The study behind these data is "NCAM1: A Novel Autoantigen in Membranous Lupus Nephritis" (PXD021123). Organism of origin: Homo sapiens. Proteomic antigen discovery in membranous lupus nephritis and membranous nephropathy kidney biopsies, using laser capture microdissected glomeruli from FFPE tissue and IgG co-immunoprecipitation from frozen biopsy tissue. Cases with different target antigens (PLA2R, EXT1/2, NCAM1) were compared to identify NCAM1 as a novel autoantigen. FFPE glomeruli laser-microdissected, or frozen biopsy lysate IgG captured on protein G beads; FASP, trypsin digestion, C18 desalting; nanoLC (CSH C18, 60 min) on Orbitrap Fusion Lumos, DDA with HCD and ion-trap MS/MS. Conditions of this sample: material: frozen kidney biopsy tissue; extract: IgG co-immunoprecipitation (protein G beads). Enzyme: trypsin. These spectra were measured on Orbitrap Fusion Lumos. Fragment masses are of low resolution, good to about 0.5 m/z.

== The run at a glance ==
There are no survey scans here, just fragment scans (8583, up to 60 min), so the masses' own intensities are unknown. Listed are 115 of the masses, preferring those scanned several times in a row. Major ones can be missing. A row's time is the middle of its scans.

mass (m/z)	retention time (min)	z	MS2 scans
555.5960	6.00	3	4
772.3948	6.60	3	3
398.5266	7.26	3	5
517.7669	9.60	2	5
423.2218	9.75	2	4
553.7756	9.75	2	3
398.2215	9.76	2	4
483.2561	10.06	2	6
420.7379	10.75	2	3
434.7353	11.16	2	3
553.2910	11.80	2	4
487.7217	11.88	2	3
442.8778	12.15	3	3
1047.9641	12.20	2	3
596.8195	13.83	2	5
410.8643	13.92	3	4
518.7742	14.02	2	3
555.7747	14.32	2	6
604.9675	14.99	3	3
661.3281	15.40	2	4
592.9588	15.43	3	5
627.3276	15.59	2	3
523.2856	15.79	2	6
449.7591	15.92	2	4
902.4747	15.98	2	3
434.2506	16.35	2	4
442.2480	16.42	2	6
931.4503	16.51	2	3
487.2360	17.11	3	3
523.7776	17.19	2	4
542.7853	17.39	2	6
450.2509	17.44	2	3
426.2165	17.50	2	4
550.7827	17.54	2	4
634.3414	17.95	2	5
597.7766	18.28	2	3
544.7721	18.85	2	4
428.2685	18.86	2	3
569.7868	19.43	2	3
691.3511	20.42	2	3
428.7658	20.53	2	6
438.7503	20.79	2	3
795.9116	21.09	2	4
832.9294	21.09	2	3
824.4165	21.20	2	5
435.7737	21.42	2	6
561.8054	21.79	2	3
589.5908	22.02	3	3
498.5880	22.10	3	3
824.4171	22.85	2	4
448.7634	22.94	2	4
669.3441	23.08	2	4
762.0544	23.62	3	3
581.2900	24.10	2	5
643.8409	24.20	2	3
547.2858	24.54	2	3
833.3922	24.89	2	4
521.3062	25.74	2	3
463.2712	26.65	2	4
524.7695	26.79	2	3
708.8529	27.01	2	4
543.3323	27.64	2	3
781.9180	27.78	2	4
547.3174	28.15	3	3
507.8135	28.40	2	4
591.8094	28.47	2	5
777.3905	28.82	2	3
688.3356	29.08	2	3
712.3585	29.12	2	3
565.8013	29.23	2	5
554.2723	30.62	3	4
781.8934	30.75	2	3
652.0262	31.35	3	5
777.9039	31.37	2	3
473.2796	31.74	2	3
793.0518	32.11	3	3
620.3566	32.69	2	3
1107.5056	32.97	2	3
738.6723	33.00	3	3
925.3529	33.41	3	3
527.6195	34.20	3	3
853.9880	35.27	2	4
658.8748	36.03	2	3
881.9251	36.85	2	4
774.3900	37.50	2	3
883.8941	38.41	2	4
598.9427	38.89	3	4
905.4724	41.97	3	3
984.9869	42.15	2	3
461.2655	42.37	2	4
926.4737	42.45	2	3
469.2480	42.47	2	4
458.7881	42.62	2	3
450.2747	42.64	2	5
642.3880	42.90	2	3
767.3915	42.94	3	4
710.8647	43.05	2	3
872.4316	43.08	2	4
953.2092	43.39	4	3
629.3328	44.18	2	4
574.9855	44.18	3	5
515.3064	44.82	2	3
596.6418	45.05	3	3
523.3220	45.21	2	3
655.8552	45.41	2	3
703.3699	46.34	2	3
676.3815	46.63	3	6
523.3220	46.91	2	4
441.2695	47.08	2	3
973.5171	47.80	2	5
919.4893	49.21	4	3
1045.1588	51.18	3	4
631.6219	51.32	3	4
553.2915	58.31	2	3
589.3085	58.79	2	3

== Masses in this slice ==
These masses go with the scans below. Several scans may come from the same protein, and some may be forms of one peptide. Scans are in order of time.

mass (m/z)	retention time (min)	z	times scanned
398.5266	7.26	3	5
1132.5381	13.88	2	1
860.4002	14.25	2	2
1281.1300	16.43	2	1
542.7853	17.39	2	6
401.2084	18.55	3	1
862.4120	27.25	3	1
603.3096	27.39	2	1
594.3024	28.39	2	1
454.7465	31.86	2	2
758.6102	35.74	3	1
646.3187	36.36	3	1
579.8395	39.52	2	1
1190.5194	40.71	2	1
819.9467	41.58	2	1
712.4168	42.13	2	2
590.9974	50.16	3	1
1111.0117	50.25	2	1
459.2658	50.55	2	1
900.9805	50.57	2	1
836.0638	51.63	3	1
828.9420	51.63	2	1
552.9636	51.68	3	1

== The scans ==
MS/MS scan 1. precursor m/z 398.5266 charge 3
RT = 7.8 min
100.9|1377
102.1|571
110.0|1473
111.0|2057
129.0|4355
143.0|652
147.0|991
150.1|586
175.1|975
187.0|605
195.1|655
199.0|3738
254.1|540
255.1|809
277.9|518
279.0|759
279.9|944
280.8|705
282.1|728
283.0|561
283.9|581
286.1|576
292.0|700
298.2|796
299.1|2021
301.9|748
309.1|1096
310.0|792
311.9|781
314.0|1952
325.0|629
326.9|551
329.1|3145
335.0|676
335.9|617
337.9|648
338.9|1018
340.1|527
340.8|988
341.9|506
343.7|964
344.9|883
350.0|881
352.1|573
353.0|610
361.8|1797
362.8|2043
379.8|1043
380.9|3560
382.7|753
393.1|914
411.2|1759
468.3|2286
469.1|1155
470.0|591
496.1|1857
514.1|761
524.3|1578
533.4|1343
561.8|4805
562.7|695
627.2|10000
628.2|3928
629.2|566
Possible identities:
* QEDC(cam)VVMKGK, probability 0.55
Peaks accounted for:
100.9: a(1)
129.0: y(1)-H2O
147.0: y(1)
314.0: y(3)-H2O
411.2: y(7)²⁺
496.1: b(8)²⁺
524.3: b(9)²⁺ or y(9)-H2O²⁺
533.4: y(9)²⁺

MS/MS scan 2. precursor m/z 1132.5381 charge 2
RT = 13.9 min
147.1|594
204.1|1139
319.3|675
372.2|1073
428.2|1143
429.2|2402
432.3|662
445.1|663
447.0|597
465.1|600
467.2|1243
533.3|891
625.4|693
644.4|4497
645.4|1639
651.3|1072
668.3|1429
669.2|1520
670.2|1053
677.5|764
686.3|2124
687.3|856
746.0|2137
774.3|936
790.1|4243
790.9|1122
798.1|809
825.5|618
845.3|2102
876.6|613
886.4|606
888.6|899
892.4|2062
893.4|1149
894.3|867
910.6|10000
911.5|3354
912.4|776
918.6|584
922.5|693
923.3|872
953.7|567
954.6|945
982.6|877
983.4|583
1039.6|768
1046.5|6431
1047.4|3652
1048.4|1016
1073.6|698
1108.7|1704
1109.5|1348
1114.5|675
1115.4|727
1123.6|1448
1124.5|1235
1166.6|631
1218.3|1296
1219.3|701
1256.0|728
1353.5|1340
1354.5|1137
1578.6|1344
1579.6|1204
Possible identities:
* GENGSP(ox)GAPGAP(ox)GHPGPP(ox)GPVGPAGK, probability 0.65
Peaks accounted for:
147.1: y(1)
204.1: y(2)
372.2: y(4)
428.2: b(5)-NH3
429.2: y(5)
445.1: b(5)
625.4: y(7)
668.3: b(8)-H2O
669.2: b(8)-NH3
677.5: y(15)²⁺
686.3: b(8)
687.3: b(8)+i
790.1: y(18)²⁺
825.5: y(19)²⁺
892.4: y(10)
910.6: y(21)²⁺
918.6: b(21)²⁺
982.6: y(23)²⁺
1039.6: y(24)²⁺
1046.5: y(12)
1047.4: y(12)+i
1123.6: prec-H2O²⁺
1166.6: y(13)-NH3
1218.3: b(14)
1219.3: b(14)+i
1353.5: y(15)
1578.6: y(18)
1579.6: y(18)+i

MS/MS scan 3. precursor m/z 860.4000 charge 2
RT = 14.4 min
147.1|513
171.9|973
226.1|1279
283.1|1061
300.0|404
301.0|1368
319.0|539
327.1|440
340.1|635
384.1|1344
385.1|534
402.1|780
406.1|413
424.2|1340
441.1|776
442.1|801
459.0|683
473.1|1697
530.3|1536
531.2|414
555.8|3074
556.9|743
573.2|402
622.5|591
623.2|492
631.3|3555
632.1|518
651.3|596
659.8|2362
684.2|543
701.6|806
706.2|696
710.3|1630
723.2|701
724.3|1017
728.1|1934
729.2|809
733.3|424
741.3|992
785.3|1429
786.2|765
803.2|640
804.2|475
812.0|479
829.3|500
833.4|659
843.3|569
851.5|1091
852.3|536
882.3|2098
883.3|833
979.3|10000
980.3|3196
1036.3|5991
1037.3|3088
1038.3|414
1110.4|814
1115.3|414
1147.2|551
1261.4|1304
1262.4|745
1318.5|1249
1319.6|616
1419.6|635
Possible identities:
* NGETGPQGPPGPTGPGGDK, probability 0.99
Peaks accounted for:
147.1: y(1)
171.9: b(2)
283.1: b(3)-H2O
301.0: b(3)
319.0: y(3)
384.1: b(4)-H2O or y(9)-H2O²⁺
402.1: b(4)
441.1: b(5)-H2O
442.1: b(5)-NH3 or y(10)²⁺
459.0: b(5)
473.1: y(5)
530.3: y(6)
531.2: y(6)+i
631.3: y(7) or y(14)²⁺
659.8: y(15)²⁺
684.2: b(7)
710.3: y(8)-H2O or y(16)²⁺
723.2: b(8)-H2O
728.1: y(8)
729.2: y(8)+i
741.3: b(8)
785.3: y(9)
786.2: y(9)+i
803.2: y(18)²⁺
851.5: prec-H2O²⁺
882.3: y(10)
883.3: y(10)+i
979.3: y(11)
980.3: y(11)+i
1036.3: y(12)
1037.3: y(12)+i
1261.4: y(14)
1262.4: y(14)+i
1318.5: y(15)
1319.6: y(15)+i
1419.6: y(16)

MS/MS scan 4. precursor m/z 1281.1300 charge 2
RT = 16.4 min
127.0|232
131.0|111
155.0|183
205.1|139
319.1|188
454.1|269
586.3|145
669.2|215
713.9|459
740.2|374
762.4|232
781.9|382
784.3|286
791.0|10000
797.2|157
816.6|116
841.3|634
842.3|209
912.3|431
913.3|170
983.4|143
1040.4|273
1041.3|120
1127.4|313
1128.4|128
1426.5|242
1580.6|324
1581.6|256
Possible identities: unidentified

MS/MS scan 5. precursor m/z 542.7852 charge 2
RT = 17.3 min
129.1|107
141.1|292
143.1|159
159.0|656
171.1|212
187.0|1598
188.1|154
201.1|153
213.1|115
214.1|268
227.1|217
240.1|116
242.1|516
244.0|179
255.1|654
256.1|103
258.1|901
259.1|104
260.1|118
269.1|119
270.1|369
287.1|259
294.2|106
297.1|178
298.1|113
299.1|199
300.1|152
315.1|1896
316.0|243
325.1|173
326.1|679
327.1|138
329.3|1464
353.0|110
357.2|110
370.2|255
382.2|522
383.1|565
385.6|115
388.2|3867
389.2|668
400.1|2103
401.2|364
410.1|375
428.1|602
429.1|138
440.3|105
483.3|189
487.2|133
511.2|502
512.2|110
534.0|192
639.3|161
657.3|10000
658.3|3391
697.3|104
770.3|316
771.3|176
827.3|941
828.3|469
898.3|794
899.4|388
Possible identities:
* GTVGPSGEPGVK, probability 0.90
Peaks accounted for:
141.1: b(2)-H2O
159.0: b(2)
258.1: b(3)
287.1: a(4)
315.1: b(4)
382.2: y(4)-H2O
383.1: y(4)-NH3
400.1: y(4)
401.2: y(4)+i
511.2: y(5)-H2O
770.3: y(8)
771.3: y(8)+i
827.3: y(9)
828.3: y(9)+i

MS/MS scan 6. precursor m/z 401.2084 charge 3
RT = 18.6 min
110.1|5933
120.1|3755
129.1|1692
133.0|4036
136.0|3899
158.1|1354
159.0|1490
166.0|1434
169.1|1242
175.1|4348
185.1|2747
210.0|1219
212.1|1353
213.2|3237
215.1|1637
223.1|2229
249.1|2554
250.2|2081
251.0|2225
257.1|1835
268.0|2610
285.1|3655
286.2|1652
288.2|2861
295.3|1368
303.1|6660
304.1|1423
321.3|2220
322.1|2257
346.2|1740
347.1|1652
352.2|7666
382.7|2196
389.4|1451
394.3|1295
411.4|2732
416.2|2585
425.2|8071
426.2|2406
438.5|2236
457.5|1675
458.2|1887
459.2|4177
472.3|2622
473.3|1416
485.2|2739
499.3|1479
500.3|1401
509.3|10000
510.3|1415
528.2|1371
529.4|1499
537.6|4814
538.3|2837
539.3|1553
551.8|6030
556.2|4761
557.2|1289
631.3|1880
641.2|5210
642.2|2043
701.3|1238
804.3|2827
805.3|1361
Possible identities:
* FHLYSEHLR, probability 0.99
Peaks accounted for:
110.1: imm H
120.1: imm F
136.0: imm Y
158.1: y(1)-NH3
175.1: y(1)
213.2: y(3)²⁺
257.1: a(2)
285.1: b(2)
288.2: y(2)
321.3: y(5)²⁺
352.2: y(8)³⁺
389.4: b(6)²⁺
425.2: y(3)
426.2: y(3)+i
458.2: b(7)²⁺
459.2: y(7)²⁺
528.2: y(8)²⁺
641.2: y(5)
642.2: y(5)+i

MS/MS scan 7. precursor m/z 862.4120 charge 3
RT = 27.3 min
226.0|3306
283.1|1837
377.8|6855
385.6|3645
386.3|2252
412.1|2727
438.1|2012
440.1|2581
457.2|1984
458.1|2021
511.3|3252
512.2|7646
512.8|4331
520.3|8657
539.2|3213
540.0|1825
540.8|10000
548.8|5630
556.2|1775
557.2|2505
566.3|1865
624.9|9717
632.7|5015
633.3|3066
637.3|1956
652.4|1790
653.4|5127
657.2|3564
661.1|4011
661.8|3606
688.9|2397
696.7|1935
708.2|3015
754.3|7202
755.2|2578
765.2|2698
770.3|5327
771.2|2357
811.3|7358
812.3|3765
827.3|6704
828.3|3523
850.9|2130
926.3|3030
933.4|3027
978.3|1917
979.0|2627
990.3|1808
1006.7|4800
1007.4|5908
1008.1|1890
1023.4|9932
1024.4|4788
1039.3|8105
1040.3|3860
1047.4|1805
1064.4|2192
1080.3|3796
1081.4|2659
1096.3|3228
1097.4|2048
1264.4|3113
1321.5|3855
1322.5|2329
Possible identities:
* GDNDSHQGDLEPILEASVLSSHHK, probability 0.85
Peaks accounted for:
377.8: b(7)²⁺
520.3: b(10)²⁺
633.3: b(12)²⁺
661.1: y(12)²⁺
708.2: y(6)
754.3: b(7)
755.2: b(7)+i
811.3: b(8)
812.3: b(8)+i
926.3: b(9)
1039.3: b(10) or b(20)²⁺
1264.4: y(23)²⁺

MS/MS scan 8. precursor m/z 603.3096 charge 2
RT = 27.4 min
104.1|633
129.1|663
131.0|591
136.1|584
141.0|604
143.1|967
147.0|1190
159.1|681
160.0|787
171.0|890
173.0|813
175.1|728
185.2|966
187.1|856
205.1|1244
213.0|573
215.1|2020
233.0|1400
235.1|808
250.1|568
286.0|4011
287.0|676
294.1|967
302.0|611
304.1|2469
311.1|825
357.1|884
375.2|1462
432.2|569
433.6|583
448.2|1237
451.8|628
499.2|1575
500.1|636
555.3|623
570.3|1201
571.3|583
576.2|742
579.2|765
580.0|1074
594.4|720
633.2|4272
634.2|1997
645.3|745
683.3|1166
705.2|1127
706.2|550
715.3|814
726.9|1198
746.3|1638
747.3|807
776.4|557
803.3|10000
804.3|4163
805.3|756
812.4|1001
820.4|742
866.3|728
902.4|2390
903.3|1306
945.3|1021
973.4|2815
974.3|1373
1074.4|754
Possible identities:
* MTAVGLGQMAAR, probability 0.99
Peaks accounted for:
175.1: y(1)
205.1: a(2)
215.1: b(2)-H2O
233.0: b(2)
286.0: b(3)-H2O
304.1: b(3)
375.2: a(4)
432.2: a(5)
448.2: y(4)
451.8: y(9)²⁺
555.3: b(6)-H2O
576.2: y(5)
594.4: prec-H2O²⁺
633.2: y(6)
634.2: y(6)+i
746.3: y(7)
747.3: y(7)+i
803.3: y(8)
804.3: y(8)+i
902.4: y(9)
903.3: y(9)+i
973.4: y(10)
974.3: y(10)+i
1074.4: y(11)

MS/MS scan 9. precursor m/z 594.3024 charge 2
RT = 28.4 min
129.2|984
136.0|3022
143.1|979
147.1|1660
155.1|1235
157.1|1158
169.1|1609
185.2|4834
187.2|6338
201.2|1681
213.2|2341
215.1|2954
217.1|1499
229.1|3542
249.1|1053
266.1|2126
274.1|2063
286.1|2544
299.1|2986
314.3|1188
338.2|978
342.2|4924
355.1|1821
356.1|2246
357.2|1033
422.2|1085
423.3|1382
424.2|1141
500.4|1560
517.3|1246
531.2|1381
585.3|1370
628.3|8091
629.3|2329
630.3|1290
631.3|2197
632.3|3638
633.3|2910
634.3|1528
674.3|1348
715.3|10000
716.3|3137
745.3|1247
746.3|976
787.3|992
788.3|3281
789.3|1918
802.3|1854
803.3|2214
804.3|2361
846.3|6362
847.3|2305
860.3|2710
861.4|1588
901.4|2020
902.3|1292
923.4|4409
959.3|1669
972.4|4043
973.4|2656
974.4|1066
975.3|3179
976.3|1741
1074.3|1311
Possible identities:
* LDLMSPPESAK, probability 0.99
Peaks accounted for:
147.1: y(1)
201.2: a(2) or y(2)-NH3
229.1: b(2)
266.1: y(5)²⁺
342.2: b(3)
531.2: y(5)
585.3: prec-H2O²⁺
628.3: y(6)
629.3: y(6)+i
715.3: y(7)
716.3: y(7)+i
846.3: y(8)
847.3: y(8)+i
959.3: y(9)

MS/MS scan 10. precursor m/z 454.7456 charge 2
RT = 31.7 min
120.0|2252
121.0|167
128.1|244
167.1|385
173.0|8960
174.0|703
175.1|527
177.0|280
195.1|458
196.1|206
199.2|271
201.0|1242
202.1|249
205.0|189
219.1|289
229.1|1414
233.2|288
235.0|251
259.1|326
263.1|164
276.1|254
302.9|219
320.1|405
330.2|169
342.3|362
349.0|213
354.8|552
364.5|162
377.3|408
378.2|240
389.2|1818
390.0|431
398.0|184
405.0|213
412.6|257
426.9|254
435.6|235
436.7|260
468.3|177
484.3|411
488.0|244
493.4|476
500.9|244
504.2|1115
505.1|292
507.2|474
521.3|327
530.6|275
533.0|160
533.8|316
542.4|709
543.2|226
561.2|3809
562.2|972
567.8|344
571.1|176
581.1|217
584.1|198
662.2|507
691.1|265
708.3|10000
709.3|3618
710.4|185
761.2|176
Possible identities:
* SIFGDITR, probability 0.99
Peaks accounted for:
120.0: imm F
173.0: a(2)
201.0: b(2)
259.1: y(2)-NH3
276.1: y(2)
320.1: a(3)
389.2: y(3)
390.0: y(3)+i
405.0: b(4)
504.2: y(4)
505.1: y(4)+i
561.2: y(5)
562.2: y(5)+i
708.3: y(6)
709.3: y(6)+i

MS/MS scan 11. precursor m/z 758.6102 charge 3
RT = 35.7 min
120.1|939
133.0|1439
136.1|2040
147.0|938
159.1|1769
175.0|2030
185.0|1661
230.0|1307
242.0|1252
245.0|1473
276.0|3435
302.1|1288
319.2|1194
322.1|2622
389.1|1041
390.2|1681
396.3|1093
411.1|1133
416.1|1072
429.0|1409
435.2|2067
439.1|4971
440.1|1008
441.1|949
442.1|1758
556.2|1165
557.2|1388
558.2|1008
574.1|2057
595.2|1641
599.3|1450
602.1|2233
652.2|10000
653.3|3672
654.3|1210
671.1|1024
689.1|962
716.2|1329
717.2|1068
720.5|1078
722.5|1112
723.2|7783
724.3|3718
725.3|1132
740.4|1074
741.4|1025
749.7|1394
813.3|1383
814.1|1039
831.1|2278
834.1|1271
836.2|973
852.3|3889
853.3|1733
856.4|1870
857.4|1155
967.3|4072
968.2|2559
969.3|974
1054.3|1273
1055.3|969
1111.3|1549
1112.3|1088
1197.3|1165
Possible identities:
* C(cam)DYYNDC(cam)GDGSDEAGC(cam)LFR, probability 0.99
Peaks accounted for:
120.1: imm F
133.0: a(1)
136.1: imm Y
175.0: y(1)
276.0: b(2)
322.1: y(2)
411.1: a(3)
435.2: y(3)
439.1: b(3)
440.1: b(3)+i
556.2: y(10)²⁺
574.1: a(4)
595.2: y(4)
602.1: b(4)
652.2: y(5)
653.3: y(5)+i
716.2: b(5)
722.5: y(13)²⁺
723.2: y(6)
724.3: y(6)+i
813.3: b(6)-H2O
831.1: b(6)
852.3: y(7)
853.3: y(7)+i
967.3: y(8)
968.2: y(8)+i
1054.3: y(9)
1055.3: y(9)+i
1111.3: y(10)
1112.3: y(10)+i

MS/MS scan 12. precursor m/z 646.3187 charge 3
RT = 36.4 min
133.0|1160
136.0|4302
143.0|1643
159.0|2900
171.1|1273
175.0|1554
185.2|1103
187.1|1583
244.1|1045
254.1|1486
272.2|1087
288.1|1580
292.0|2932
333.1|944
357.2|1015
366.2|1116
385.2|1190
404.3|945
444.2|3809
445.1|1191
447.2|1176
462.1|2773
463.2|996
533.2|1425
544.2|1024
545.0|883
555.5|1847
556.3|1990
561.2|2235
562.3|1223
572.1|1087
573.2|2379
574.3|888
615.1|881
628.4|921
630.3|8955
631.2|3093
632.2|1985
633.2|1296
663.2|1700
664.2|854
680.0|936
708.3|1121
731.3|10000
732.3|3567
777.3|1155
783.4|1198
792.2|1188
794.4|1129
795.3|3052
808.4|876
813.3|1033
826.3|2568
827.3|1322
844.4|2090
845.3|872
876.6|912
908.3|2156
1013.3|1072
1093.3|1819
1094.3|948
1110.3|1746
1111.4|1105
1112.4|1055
Possible identities:
* AVYQVAC(cam)GDELTGEGVIR, probability 0.99
Peaks accounted for:
136.0: imm Y
143.0: a(2)
171.1: b(2)
175.0: y(1)
288.1: y(2)
366.2: y(7)²⁺
444.2: y(4)
462.1: b(4)
463.2: b(4)+i
533.2: a(5)
544.2: b(5)-NH3
561.2: b(5)
573.2: y(5)
574.3: y(5)+i
630.3: y(6)
631.2: y(6)+i
731.3: y(7)
732.3: y(7)+i
792.2: b(7)
844.4: y(8)
845.3: y(8)+i
1093.3: b(10)
1094.3: b(10)+i

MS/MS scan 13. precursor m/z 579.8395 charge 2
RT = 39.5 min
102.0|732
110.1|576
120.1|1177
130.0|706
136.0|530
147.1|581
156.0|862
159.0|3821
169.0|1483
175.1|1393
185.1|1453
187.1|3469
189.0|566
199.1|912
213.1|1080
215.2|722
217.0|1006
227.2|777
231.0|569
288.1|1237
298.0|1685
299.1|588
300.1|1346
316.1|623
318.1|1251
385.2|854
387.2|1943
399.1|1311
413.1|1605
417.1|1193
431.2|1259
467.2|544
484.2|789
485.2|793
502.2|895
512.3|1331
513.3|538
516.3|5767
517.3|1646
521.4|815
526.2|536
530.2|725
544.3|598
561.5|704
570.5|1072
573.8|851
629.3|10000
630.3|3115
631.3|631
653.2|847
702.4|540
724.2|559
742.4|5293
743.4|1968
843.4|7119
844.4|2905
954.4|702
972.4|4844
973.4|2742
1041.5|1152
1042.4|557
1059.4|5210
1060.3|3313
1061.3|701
Possible identities:
* VSETLIEVLR, probability 0.99
Peaks accounted for:
159.0: a(2)
169.0: b(2)-H2O
175.1: y(1)
187.1: b(2)
288.1: y(2)
298.0: b(3)-H2O
316.1: b(3)
387.2: y(3)
399.1: b(4)-H2O
413.1: y(7)-H2O²⁺
417.1: b(4)
502.2: a(5)
512.3: b(5)-H2O
513.3: b(5)-H2O+i
516.3: y(4)
517.3: y(4)+i
521.4: y(9)-H2O²⁺
530.2: b(5)
629.3: y(5)
630.3: y(5)+i
742.4: y(6)
743.4: y(6)+i
843.4: y(7)
844.4: y(7)+i
954.4: y(8)-H2O
972.4: y(8)
973.4: y(8)+i
1041.5: y(9)-H2O
1042.4: y(9)-H2O+i
1059.4: y(9)
1060.3: y(9)+i

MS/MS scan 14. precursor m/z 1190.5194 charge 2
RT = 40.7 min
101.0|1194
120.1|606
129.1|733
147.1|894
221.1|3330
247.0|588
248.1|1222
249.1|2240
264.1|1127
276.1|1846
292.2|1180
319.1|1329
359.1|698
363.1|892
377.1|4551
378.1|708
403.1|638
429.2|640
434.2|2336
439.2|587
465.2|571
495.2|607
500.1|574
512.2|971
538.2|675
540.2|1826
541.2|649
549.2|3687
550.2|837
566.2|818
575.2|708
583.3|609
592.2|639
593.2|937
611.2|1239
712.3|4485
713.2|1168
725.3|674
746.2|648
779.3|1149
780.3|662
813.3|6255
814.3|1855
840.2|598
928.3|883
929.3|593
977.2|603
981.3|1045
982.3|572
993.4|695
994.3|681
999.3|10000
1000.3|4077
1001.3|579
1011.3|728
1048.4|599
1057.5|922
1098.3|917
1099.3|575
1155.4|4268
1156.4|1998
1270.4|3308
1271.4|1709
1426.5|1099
Possible identities:
* YGAAM(ox)VVMAFDEEGQATETDTK, probability 0.50
* YGAAMVVM(ox)AFDEEGQATETDTK, probability 0.40
Too few site-determining ions to place the modification firmly.
Peaks accounted for under the best match:
120.1: imm F
129.1: y(1)-H2O
147.1: y(1)
221.1: b(2)
248.1: y(2)
264.1: a(3)
292.2: b(3)
363.1: y(3) or b(4)
575.2: y(5)-H2O
592.2: b(6)-NH3
593.2: y(5)
1057.5: b(10)

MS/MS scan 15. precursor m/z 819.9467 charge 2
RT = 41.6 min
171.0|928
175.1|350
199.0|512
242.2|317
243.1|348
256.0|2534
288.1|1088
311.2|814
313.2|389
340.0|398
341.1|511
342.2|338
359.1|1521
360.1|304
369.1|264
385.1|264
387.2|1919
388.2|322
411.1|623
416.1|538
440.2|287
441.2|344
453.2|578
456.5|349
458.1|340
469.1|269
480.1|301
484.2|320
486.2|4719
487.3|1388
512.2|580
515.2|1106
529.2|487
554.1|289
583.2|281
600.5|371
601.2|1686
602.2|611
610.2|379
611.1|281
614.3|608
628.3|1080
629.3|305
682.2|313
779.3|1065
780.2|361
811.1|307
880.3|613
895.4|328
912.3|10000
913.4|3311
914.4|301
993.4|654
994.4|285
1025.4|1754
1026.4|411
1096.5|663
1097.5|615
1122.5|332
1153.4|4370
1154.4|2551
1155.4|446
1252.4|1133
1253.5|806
Possible identities:
* VVGMVGALPVDDPTLR, probability 0.99
Peaks accounted for:
171.0: a(2)
175.1: y(1)
199.0: b(2)
256.0: b(3)
288.1: y(2)
359.1: a(4)
369.1: b(4)-H2O
387.2: b(4)
388.2: b(4)+i
458.1: a(5)
486.2: y(4) or b(5)
515.2: a(6)
583.2: y(5)-H2O
601.2: y(5)
602.2: y(5)+i
614.3: b(7)
912.3: y(8)
913.4: y(8)+i
1025.4: y(9)
1026.4: y(9)+i
1096.5: y(10)
1153.4: y(11) or b(12)
1252.4: y(12)
1253.5: y(12)+i

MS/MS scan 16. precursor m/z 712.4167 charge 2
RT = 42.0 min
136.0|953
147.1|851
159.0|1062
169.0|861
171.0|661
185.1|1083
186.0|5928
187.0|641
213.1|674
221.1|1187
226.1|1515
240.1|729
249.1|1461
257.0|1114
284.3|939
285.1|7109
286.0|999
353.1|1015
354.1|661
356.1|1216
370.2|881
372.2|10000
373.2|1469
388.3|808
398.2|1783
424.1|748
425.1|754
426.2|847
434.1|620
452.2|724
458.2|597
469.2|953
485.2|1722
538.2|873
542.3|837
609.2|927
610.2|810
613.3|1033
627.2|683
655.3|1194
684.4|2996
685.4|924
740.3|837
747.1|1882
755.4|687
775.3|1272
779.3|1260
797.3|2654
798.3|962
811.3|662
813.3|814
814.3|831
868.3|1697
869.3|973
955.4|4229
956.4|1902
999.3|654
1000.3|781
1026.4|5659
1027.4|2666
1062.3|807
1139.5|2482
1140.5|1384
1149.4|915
Possible identities:
* ANVIASALAQIPQK, probability 0.99
Peaks accounted for:
147.1: y(1)
169.0: b(2)-NH3
186.0: b(2)
257.0: a(3) or y(2)-H2O
285.1: b(3)
372.2: y(3)
373.2: y(3)+i
398.2: b(4)
452.2: b(5)-NH3
469.2: b(5)
485.2: y(4)
538.2: b(6)-H2O
609.2: b(7)-H2O
613.3: y(5)
627.2: b(7)
684.4: y(6)
685.4: y(6)+i
740.3: b(8)
797.3: y(7)
798.3: y(7)+i
811.3: b(9)
868.3: y(8)
869.3: y(8)+i
955.4: y(9)
956.4: y(9)+i
1026.4: y(10)
1027.4: y(10)+i
1139.5: y(11)
1140.5: y(11)+i
1149.4: b(12)

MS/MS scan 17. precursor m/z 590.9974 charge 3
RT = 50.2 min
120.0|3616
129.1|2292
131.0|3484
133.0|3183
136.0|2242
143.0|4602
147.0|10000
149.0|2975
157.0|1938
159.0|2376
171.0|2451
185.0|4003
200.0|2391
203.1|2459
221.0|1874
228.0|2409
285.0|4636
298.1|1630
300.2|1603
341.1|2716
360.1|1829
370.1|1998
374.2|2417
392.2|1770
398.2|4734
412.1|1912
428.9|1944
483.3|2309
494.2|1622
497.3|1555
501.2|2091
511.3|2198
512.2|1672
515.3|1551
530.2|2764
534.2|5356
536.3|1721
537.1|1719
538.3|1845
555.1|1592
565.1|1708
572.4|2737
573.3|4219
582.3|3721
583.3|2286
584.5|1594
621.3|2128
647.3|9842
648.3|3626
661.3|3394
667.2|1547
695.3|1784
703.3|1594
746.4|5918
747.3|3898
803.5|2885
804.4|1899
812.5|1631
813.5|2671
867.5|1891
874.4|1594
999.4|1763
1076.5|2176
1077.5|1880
Possible identities:
* AVNLIAIDSQVLC(cam)GAVK, probability 0.99
Peaks accounted for:
129.1: y(1)-H2O
143.0: a(2)
147.0: y(1)
171.0: b(2)
285.0: b(3)
374.2: y(4)
398.2: b(4)
494.2: b(5)-NH3
511.3: b(5)
534.2: y(5)
582.3: b(6)
647.3: y(6)
648.3: y(6)+i
695.3: b(7)
746.4: y(7)
874.4: y(8)
1076.5: y(10)
1077.5: y(10)+i

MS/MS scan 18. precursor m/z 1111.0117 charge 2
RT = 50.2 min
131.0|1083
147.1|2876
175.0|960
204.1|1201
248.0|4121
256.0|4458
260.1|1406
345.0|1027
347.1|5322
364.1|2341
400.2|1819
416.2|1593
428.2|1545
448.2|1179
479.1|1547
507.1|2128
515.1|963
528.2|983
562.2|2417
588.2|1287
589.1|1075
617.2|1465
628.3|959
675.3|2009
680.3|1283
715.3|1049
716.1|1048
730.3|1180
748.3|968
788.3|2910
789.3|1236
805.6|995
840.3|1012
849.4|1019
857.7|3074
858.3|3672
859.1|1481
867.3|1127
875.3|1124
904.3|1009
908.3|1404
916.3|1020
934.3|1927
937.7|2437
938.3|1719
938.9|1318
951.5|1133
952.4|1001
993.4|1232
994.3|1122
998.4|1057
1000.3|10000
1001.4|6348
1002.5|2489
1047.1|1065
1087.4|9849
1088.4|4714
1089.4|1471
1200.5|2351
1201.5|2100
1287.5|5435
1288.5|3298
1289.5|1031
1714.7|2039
Possible identities:
* SC(cam)VC(cam)PSGWSLSPDLLNC(cam)LR, probability 0.99
Peaks accounted for:
175.0: y(1)
248.0: b(2)
347.1: b(3)
448.2: y(3)
479.1: a(4)
507.1: b(4)
562.2: y(4)
675.3: y(5)
730.3: b(7)-H2O
748.3: b(7)
788.3: y(6)
789.3: y(6)+i
858.3: y(15)²⁺
916.3: b(8)-H2O
934.3: b(8)
938.3: y(16)²⁺
1000.3: y(8)
1001.4: y(8)+i
1087.4: y(9)
1088.4: y(9)+i
1200.5: y(10)
1201.5: y(10)+i
1287.5: y(11)
1288.5: y(11)+i
1714.7: y(15)

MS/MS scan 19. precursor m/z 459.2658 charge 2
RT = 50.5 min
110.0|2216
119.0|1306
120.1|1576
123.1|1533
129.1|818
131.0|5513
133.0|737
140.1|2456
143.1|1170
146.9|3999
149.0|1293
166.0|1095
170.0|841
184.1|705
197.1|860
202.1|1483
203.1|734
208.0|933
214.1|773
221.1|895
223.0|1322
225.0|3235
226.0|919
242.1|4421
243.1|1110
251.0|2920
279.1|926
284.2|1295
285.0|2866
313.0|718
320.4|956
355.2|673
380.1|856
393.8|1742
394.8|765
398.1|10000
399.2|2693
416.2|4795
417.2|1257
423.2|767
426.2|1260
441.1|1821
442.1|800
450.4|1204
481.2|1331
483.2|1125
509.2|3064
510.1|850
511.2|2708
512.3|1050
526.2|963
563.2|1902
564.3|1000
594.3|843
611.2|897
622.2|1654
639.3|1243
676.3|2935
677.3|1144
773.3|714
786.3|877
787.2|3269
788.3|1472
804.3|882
Possible identities:
* LQLFHLF, probability 0.99
Peaks accounted for:
110.0: imm H
120.1: imm F
166.0: y(1)
214.1: a(2)
225.0: b(2)-NH3
242.1: b(2)
279.1: y(2)
355.2: b(3)
398.1: y(3)-H2O
399.2: y(3)-H2O+i
416.2: y(3)
417.2: y(3)+i
450.4: prec-H2O²⁺
563.2: y(4)
622.2: b(5)-NH3
639.3: b(5)
676.3: y(5)
677.3: y(5)+i
804.3: y(6)

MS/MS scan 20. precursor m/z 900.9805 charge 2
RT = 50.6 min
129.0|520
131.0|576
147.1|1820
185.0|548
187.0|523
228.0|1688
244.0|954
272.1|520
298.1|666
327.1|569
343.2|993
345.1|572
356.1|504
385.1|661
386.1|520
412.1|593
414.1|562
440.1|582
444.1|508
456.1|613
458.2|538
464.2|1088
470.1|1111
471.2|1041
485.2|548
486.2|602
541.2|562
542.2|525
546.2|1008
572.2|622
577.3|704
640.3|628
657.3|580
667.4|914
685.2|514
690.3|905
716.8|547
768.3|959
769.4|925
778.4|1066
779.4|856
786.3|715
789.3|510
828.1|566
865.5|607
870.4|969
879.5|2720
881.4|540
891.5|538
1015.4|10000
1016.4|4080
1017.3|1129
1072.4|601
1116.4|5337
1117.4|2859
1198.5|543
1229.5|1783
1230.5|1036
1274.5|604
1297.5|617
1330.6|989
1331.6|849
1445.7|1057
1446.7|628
Possible identities:
* GAVQDTLTPEVLLSAMR, probability 0.99
Peaks accounted for:
129.0: b(2)
228.0: b(3)
356.1: b(4)
464.2: y(4)
471.2: b(5)
572.2: b(6)
577.3: y(5)
657.3: a(7)
667.4: b(7)-H2O
685.2: b(7)
690.3: y(6)
768.3: b(8)-H2O
778.4: y(14)-H2O²⁺
786.3: b(8)
789.3: y(7)
865.5: b(9)-H2O
1015.4: y(9)
1016.4: y(9)+i
1116.4: y(10)
1117.4: y(10)+i
1229.5: y(11)
1230.5: y(11)+i
1330.6: y(12)
1331.6: y(12)+i
1445.7: y(13)
1446.7: y(13)+i

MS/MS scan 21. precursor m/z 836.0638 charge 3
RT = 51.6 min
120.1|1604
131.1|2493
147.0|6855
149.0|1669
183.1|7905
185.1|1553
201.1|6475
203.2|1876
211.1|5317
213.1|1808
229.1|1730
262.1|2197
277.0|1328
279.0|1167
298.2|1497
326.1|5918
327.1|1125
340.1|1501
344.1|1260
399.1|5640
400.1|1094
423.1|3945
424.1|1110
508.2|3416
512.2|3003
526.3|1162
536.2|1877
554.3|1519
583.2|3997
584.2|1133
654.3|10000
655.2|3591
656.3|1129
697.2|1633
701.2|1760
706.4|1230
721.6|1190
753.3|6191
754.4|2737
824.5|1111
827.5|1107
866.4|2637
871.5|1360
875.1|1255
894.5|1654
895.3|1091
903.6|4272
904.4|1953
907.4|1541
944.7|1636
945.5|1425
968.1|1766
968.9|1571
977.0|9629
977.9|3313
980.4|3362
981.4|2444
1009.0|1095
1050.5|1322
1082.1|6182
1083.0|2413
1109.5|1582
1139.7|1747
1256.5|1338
Possible identities:
* EVDPIFGTM(ox)EDFENLVAAIHDK, probability 0.99
Peaks accounted for:
120.1: imm F
147.0: y(1)
201.1: a(2)
211.1: b(2)-H2O
229.1: b(2)
262.1: y(2)
326.1: b(3)-H2O
344.1: b(3)
399.1: y(3)
400.1: y(3)+i
423.1: b(4)-H2O
424.1: b(4)-H2O+i
512.2: y(4)
536.2: b(5)-H2O
554.3: b(5)
583.2: y(5)
584.2: y(5)+i
654.3: y(6)
655.2: y(6)+i
701.2: b(6)
721.6: y(19)³⁺
753.3: y(7)
754.4: y(7)+i
824.5: y(14)²⁺
866.4: y(8)
875.1: y(15)²⁺
894.5: y(16)-H2O²⁺
903.6: y(16)²⁺
977.0: y(17)²⁺
980.4: y(9)
981.4: y(9)+i
1082.1: y(19)²⁺
1109.5: y(10)
1139.7: y(20)²⁺
1256.5: y(11)

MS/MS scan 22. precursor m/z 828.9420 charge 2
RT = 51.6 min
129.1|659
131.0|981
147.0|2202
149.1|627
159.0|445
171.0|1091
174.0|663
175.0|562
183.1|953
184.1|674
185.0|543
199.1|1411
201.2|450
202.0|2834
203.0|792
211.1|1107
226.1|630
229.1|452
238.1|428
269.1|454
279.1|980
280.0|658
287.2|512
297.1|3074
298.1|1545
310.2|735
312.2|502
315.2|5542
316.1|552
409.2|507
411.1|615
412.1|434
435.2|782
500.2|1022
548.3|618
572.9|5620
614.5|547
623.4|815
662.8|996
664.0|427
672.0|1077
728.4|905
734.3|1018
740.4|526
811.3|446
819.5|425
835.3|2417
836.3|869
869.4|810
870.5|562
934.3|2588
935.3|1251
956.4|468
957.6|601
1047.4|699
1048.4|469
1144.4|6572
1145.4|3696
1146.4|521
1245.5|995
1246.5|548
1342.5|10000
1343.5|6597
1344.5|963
Possible identities:
* NSLPTPIVTWLMER, probability 0.99
Peaks accounted for:
159.0: imm W
174.0: a(2)
202.0: b(2)
297.1: b(3)-H2O
315.2: b(3)
435.2: y(3)
548.3: y(4)
572.9: y(9)²⁺
623.4: y(10)²⁺
662.8: y(11)-H2O²⁺
672.0: y(11)²⁺
728.4: y(12)²⁺
734.3: y(5)
835.3: y(6)
836.3: y(6)+i
934.3: y(7)
935.3: y(7)+i
1047.4: y(8)
1048.4: y(8)+i
1144.4: y(9)
1145.4: y(9)+i
1245.5: y(10)
1246.5: y(10)+i
1342.5: y(11)
1343.5: y(11)+i

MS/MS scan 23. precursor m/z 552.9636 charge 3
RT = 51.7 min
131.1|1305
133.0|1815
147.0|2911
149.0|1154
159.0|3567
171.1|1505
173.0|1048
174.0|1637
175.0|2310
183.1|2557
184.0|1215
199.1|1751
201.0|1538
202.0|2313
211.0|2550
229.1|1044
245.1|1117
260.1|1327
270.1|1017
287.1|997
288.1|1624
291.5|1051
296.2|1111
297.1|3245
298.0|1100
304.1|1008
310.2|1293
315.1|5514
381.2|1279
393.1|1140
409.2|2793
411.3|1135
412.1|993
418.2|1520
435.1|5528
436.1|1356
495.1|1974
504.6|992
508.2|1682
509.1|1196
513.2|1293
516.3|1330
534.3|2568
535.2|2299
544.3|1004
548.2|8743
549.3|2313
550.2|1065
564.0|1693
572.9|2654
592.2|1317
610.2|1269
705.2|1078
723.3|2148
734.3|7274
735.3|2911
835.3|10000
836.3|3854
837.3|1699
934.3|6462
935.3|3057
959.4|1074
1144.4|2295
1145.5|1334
The same neutral mass as scan 22, in a different charge state and at about the same time. Shared peaks include that scan's b(3), y(3), y(4), y(5), y(6), y(7), y(9) and y(9)²⁺.
Possible identities:
* NSLPTPIVTWLMER, probability 0.99
Peaks accounted for:
159.0: imm W
174.0: a(2)
175.0: y(1)
202.0: b(2)
287.1: a(3)
297.1: b(3)-H2O
304.1: y(2)
315.1: b(3)
435.1: y(3)
436.1: y(3)+i
495.1: b(5)-H2O
513.2: b(5)
548.2: y(4)
549.3: y(4)+i
572.9: y(9)²⁺
592.2: b(6)-H2O
610.2: b(6)
723.3: b(7)
734.3: y(5)
735.3: y(5)+i
835.3: y(6)
836.3: y(6)+i
934.3: y(7)
935.3: y(7)+i
1144.4: y(9)
1145.5: y(9)+i

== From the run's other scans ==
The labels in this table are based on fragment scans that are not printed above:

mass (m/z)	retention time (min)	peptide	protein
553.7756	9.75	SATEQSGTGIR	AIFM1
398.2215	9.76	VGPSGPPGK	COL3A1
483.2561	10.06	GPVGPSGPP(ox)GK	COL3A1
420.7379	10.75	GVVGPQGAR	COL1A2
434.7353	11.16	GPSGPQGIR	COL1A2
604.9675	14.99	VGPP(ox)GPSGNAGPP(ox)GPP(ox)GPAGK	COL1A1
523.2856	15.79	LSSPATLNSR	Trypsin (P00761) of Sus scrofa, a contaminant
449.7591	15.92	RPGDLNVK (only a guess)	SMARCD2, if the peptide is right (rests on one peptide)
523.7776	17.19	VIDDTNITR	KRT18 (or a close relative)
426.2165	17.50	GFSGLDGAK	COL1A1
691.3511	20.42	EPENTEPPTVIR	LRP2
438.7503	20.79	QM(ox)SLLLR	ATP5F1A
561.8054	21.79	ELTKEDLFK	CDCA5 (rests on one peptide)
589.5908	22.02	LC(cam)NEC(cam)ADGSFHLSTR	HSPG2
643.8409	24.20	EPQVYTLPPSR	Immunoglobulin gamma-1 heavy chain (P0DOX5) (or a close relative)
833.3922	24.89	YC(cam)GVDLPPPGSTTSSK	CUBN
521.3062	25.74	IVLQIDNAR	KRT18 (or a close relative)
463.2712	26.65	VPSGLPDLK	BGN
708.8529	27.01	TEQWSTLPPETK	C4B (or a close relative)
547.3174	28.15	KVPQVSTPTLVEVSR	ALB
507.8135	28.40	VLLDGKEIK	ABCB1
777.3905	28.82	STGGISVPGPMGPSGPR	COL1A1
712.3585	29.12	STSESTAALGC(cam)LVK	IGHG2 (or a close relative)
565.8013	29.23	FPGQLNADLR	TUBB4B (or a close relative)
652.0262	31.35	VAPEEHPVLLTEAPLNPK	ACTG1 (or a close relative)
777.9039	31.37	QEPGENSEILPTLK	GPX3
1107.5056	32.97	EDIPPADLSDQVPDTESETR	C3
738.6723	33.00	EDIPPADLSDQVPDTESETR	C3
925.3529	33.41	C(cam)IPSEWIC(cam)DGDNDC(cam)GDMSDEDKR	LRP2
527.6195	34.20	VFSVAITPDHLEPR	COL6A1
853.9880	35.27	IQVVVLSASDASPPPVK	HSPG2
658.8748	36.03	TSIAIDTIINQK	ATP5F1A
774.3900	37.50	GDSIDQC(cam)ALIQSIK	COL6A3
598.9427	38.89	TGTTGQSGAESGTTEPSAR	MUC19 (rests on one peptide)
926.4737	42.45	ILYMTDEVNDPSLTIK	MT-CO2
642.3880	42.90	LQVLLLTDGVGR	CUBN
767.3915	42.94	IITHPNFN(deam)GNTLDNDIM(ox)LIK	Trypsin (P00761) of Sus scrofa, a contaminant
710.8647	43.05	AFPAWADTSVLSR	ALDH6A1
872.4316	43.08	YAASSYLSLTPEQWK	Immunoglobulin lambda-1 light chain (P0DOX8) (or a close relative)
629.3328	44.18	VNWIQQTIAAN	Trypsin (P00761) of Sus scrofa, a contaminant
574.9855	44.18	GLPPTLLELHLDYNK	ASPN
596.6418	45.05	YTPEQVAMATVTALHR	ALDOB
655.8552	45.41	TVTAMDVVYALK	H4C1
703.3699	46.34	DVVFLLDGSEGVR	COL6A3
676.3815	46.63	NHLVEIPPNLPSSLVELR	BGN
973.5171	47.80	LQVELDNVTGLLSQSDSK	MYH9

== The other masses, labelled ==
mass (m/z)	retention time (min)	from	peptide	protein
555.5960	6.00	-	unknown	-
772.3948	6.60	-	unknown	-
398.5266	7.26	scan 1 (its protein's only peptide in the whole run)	QEDC(cam)VVMKGK (uncertain)	MRC1, if the peptide is right (rests on one peptide)
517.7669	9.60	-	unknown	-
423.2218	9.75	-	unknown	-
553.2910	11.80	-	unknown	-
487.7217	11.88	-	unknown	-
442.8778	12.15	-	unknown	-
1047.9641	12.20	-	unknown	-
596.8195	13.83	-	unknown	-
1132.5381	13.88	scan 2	GENGSP(ox)GAPGAP(ox)GHPGPP(ox)GPVGPAGK (uncertain)	COL3A1, if the peptide is right
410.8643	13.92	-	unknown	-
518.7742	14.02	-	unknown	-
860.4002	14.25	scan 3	NGETGPQGPPGPTGPGGDK	COL3A1
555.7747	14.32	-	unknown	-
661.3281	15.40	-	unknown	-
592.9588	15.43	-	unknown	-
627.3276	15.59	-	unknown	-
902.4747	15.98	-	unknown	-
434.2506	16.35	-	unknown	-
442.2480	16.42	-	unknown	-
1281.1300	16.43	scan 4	unknown	-
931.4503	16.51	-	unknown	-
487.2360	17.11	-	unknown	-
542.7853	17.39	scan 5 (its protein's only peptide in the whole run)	GTVGPSGEPGVK	COL26A1 (rests on one peptide)
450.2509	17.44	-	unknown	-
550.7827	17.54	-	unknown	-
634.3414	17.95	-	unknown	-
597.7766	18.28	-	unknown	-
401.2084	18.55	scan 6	FHLYSEHLR	CUBN
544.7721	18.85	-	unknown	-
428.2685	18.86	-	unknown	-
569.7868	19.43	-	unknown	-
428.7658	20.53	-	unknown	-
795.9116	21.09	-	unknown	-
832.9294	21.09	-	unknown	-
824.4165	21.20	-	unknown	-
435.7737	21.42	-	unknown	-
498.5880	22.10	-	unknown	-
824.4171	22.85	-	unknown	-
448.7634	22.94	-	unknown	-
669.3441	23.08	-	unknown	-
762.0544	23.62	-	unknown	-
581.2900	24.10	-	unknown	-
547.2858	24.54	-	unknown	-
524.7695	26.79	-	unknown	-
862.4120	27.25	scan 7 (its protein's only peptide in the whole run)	GDNDSHQGDLEPILEASVLSSHHK	ADIPOR2 (rests on one peptide)
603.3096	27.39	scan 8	MTAVGLGQMAAR	SLC22A12
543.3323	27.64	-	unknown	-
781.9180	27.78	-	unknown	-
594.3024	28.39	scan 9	LDLMSPPESAK	SLC36A2
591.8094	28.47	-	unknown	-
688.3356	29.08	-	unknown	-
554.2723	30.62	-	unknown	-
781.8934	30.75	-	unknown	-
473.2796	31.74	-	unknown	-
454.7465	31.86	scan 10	SIFGDITR	UGT2B7
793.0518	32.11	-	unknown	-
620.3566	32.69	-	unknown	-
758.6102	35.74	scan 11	C(cam)DYYNDC(cam)GDGSDEAGC(cam)LFR	LRP2
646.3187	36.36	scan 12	AVYQVAC(cam)GDELTGEGVIR	CUBN
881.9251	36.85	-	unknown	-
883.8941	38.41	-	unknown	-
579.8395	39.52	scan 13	VSETLIEVLR	LRP2
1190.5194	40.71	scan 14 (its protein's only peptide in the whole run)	YGAAM(ox)VVMAFDEEGQATETDTK (site uncertain)	MTR (rests on one peptide)
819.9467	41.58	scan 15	VVGMVGALPVDDPTLR	NAT8
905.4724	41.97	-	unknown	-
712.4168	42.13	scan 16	ANVIASALAQIPQK	UGT2B7
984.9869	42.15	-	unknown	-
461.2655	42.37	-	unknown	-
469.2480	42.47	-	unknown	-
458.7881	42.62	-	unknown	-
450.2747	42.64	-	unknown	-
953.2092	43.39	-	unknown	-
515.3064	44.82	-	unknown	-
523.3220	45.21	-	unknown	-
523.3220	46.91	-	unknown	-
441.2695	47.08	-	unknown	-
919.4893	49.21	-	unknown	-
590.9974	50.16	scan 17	AVNLIAIDSQVLC(cam)GAVK	C3
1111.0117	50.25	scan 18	SC(cam)VC(cam)PSGWSLSPDLLNC(cam)LR	LRP2
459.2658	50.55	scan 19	LQLFHLF	NAT8
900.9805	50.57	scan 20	GAVQDTLTPEVLLSAMR	SLC22A12
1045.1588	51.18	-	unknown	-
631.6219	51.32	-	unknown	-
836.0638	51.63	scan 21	EVDPIFGTM(ox)EDFENLVAAIHDK	SLC3A1
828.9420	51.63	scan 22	NSLPTPIVTWLMER	FMO1
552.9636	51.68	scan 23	NSLPTPIVTWLMER	FMO1
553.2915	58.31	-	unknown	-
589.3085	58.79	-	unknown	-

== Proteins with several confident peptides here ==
- Scans 6 and 12: 2 peptides of Cubilin (CUBN, O60494). These scans cover residues 566-574 and 811-828 of its 3623 residues.
- Scans 8 and 20: 2 peptides of Solute carrier family 22 member 12 (SLC22A12, Q96S37). These scans cover residues 309-325 and 466-477 of its 553 residues.
- Scans 10 and 16: 2 peptides of UDP-glucuronosyltransferase 2B7 (UGT2B7, P16662). These scans cover residues 117-124 and 321-334 of its 529 residues.
- Scans 11, 13 and 18: 3 peptides of Low-density lipoprotein receptor-related protein 2 (LRP2, P98164). These scans cover residues 1724-1742, 2166-2175 and 2760-2778 of its 4655 residues.
- Scans 15 and 19: 2 peptides of N-acetyltransferase 8 (NAT8, Q9UHE5). These scans cover residues 118-133 and 137-143 of its 227 residues.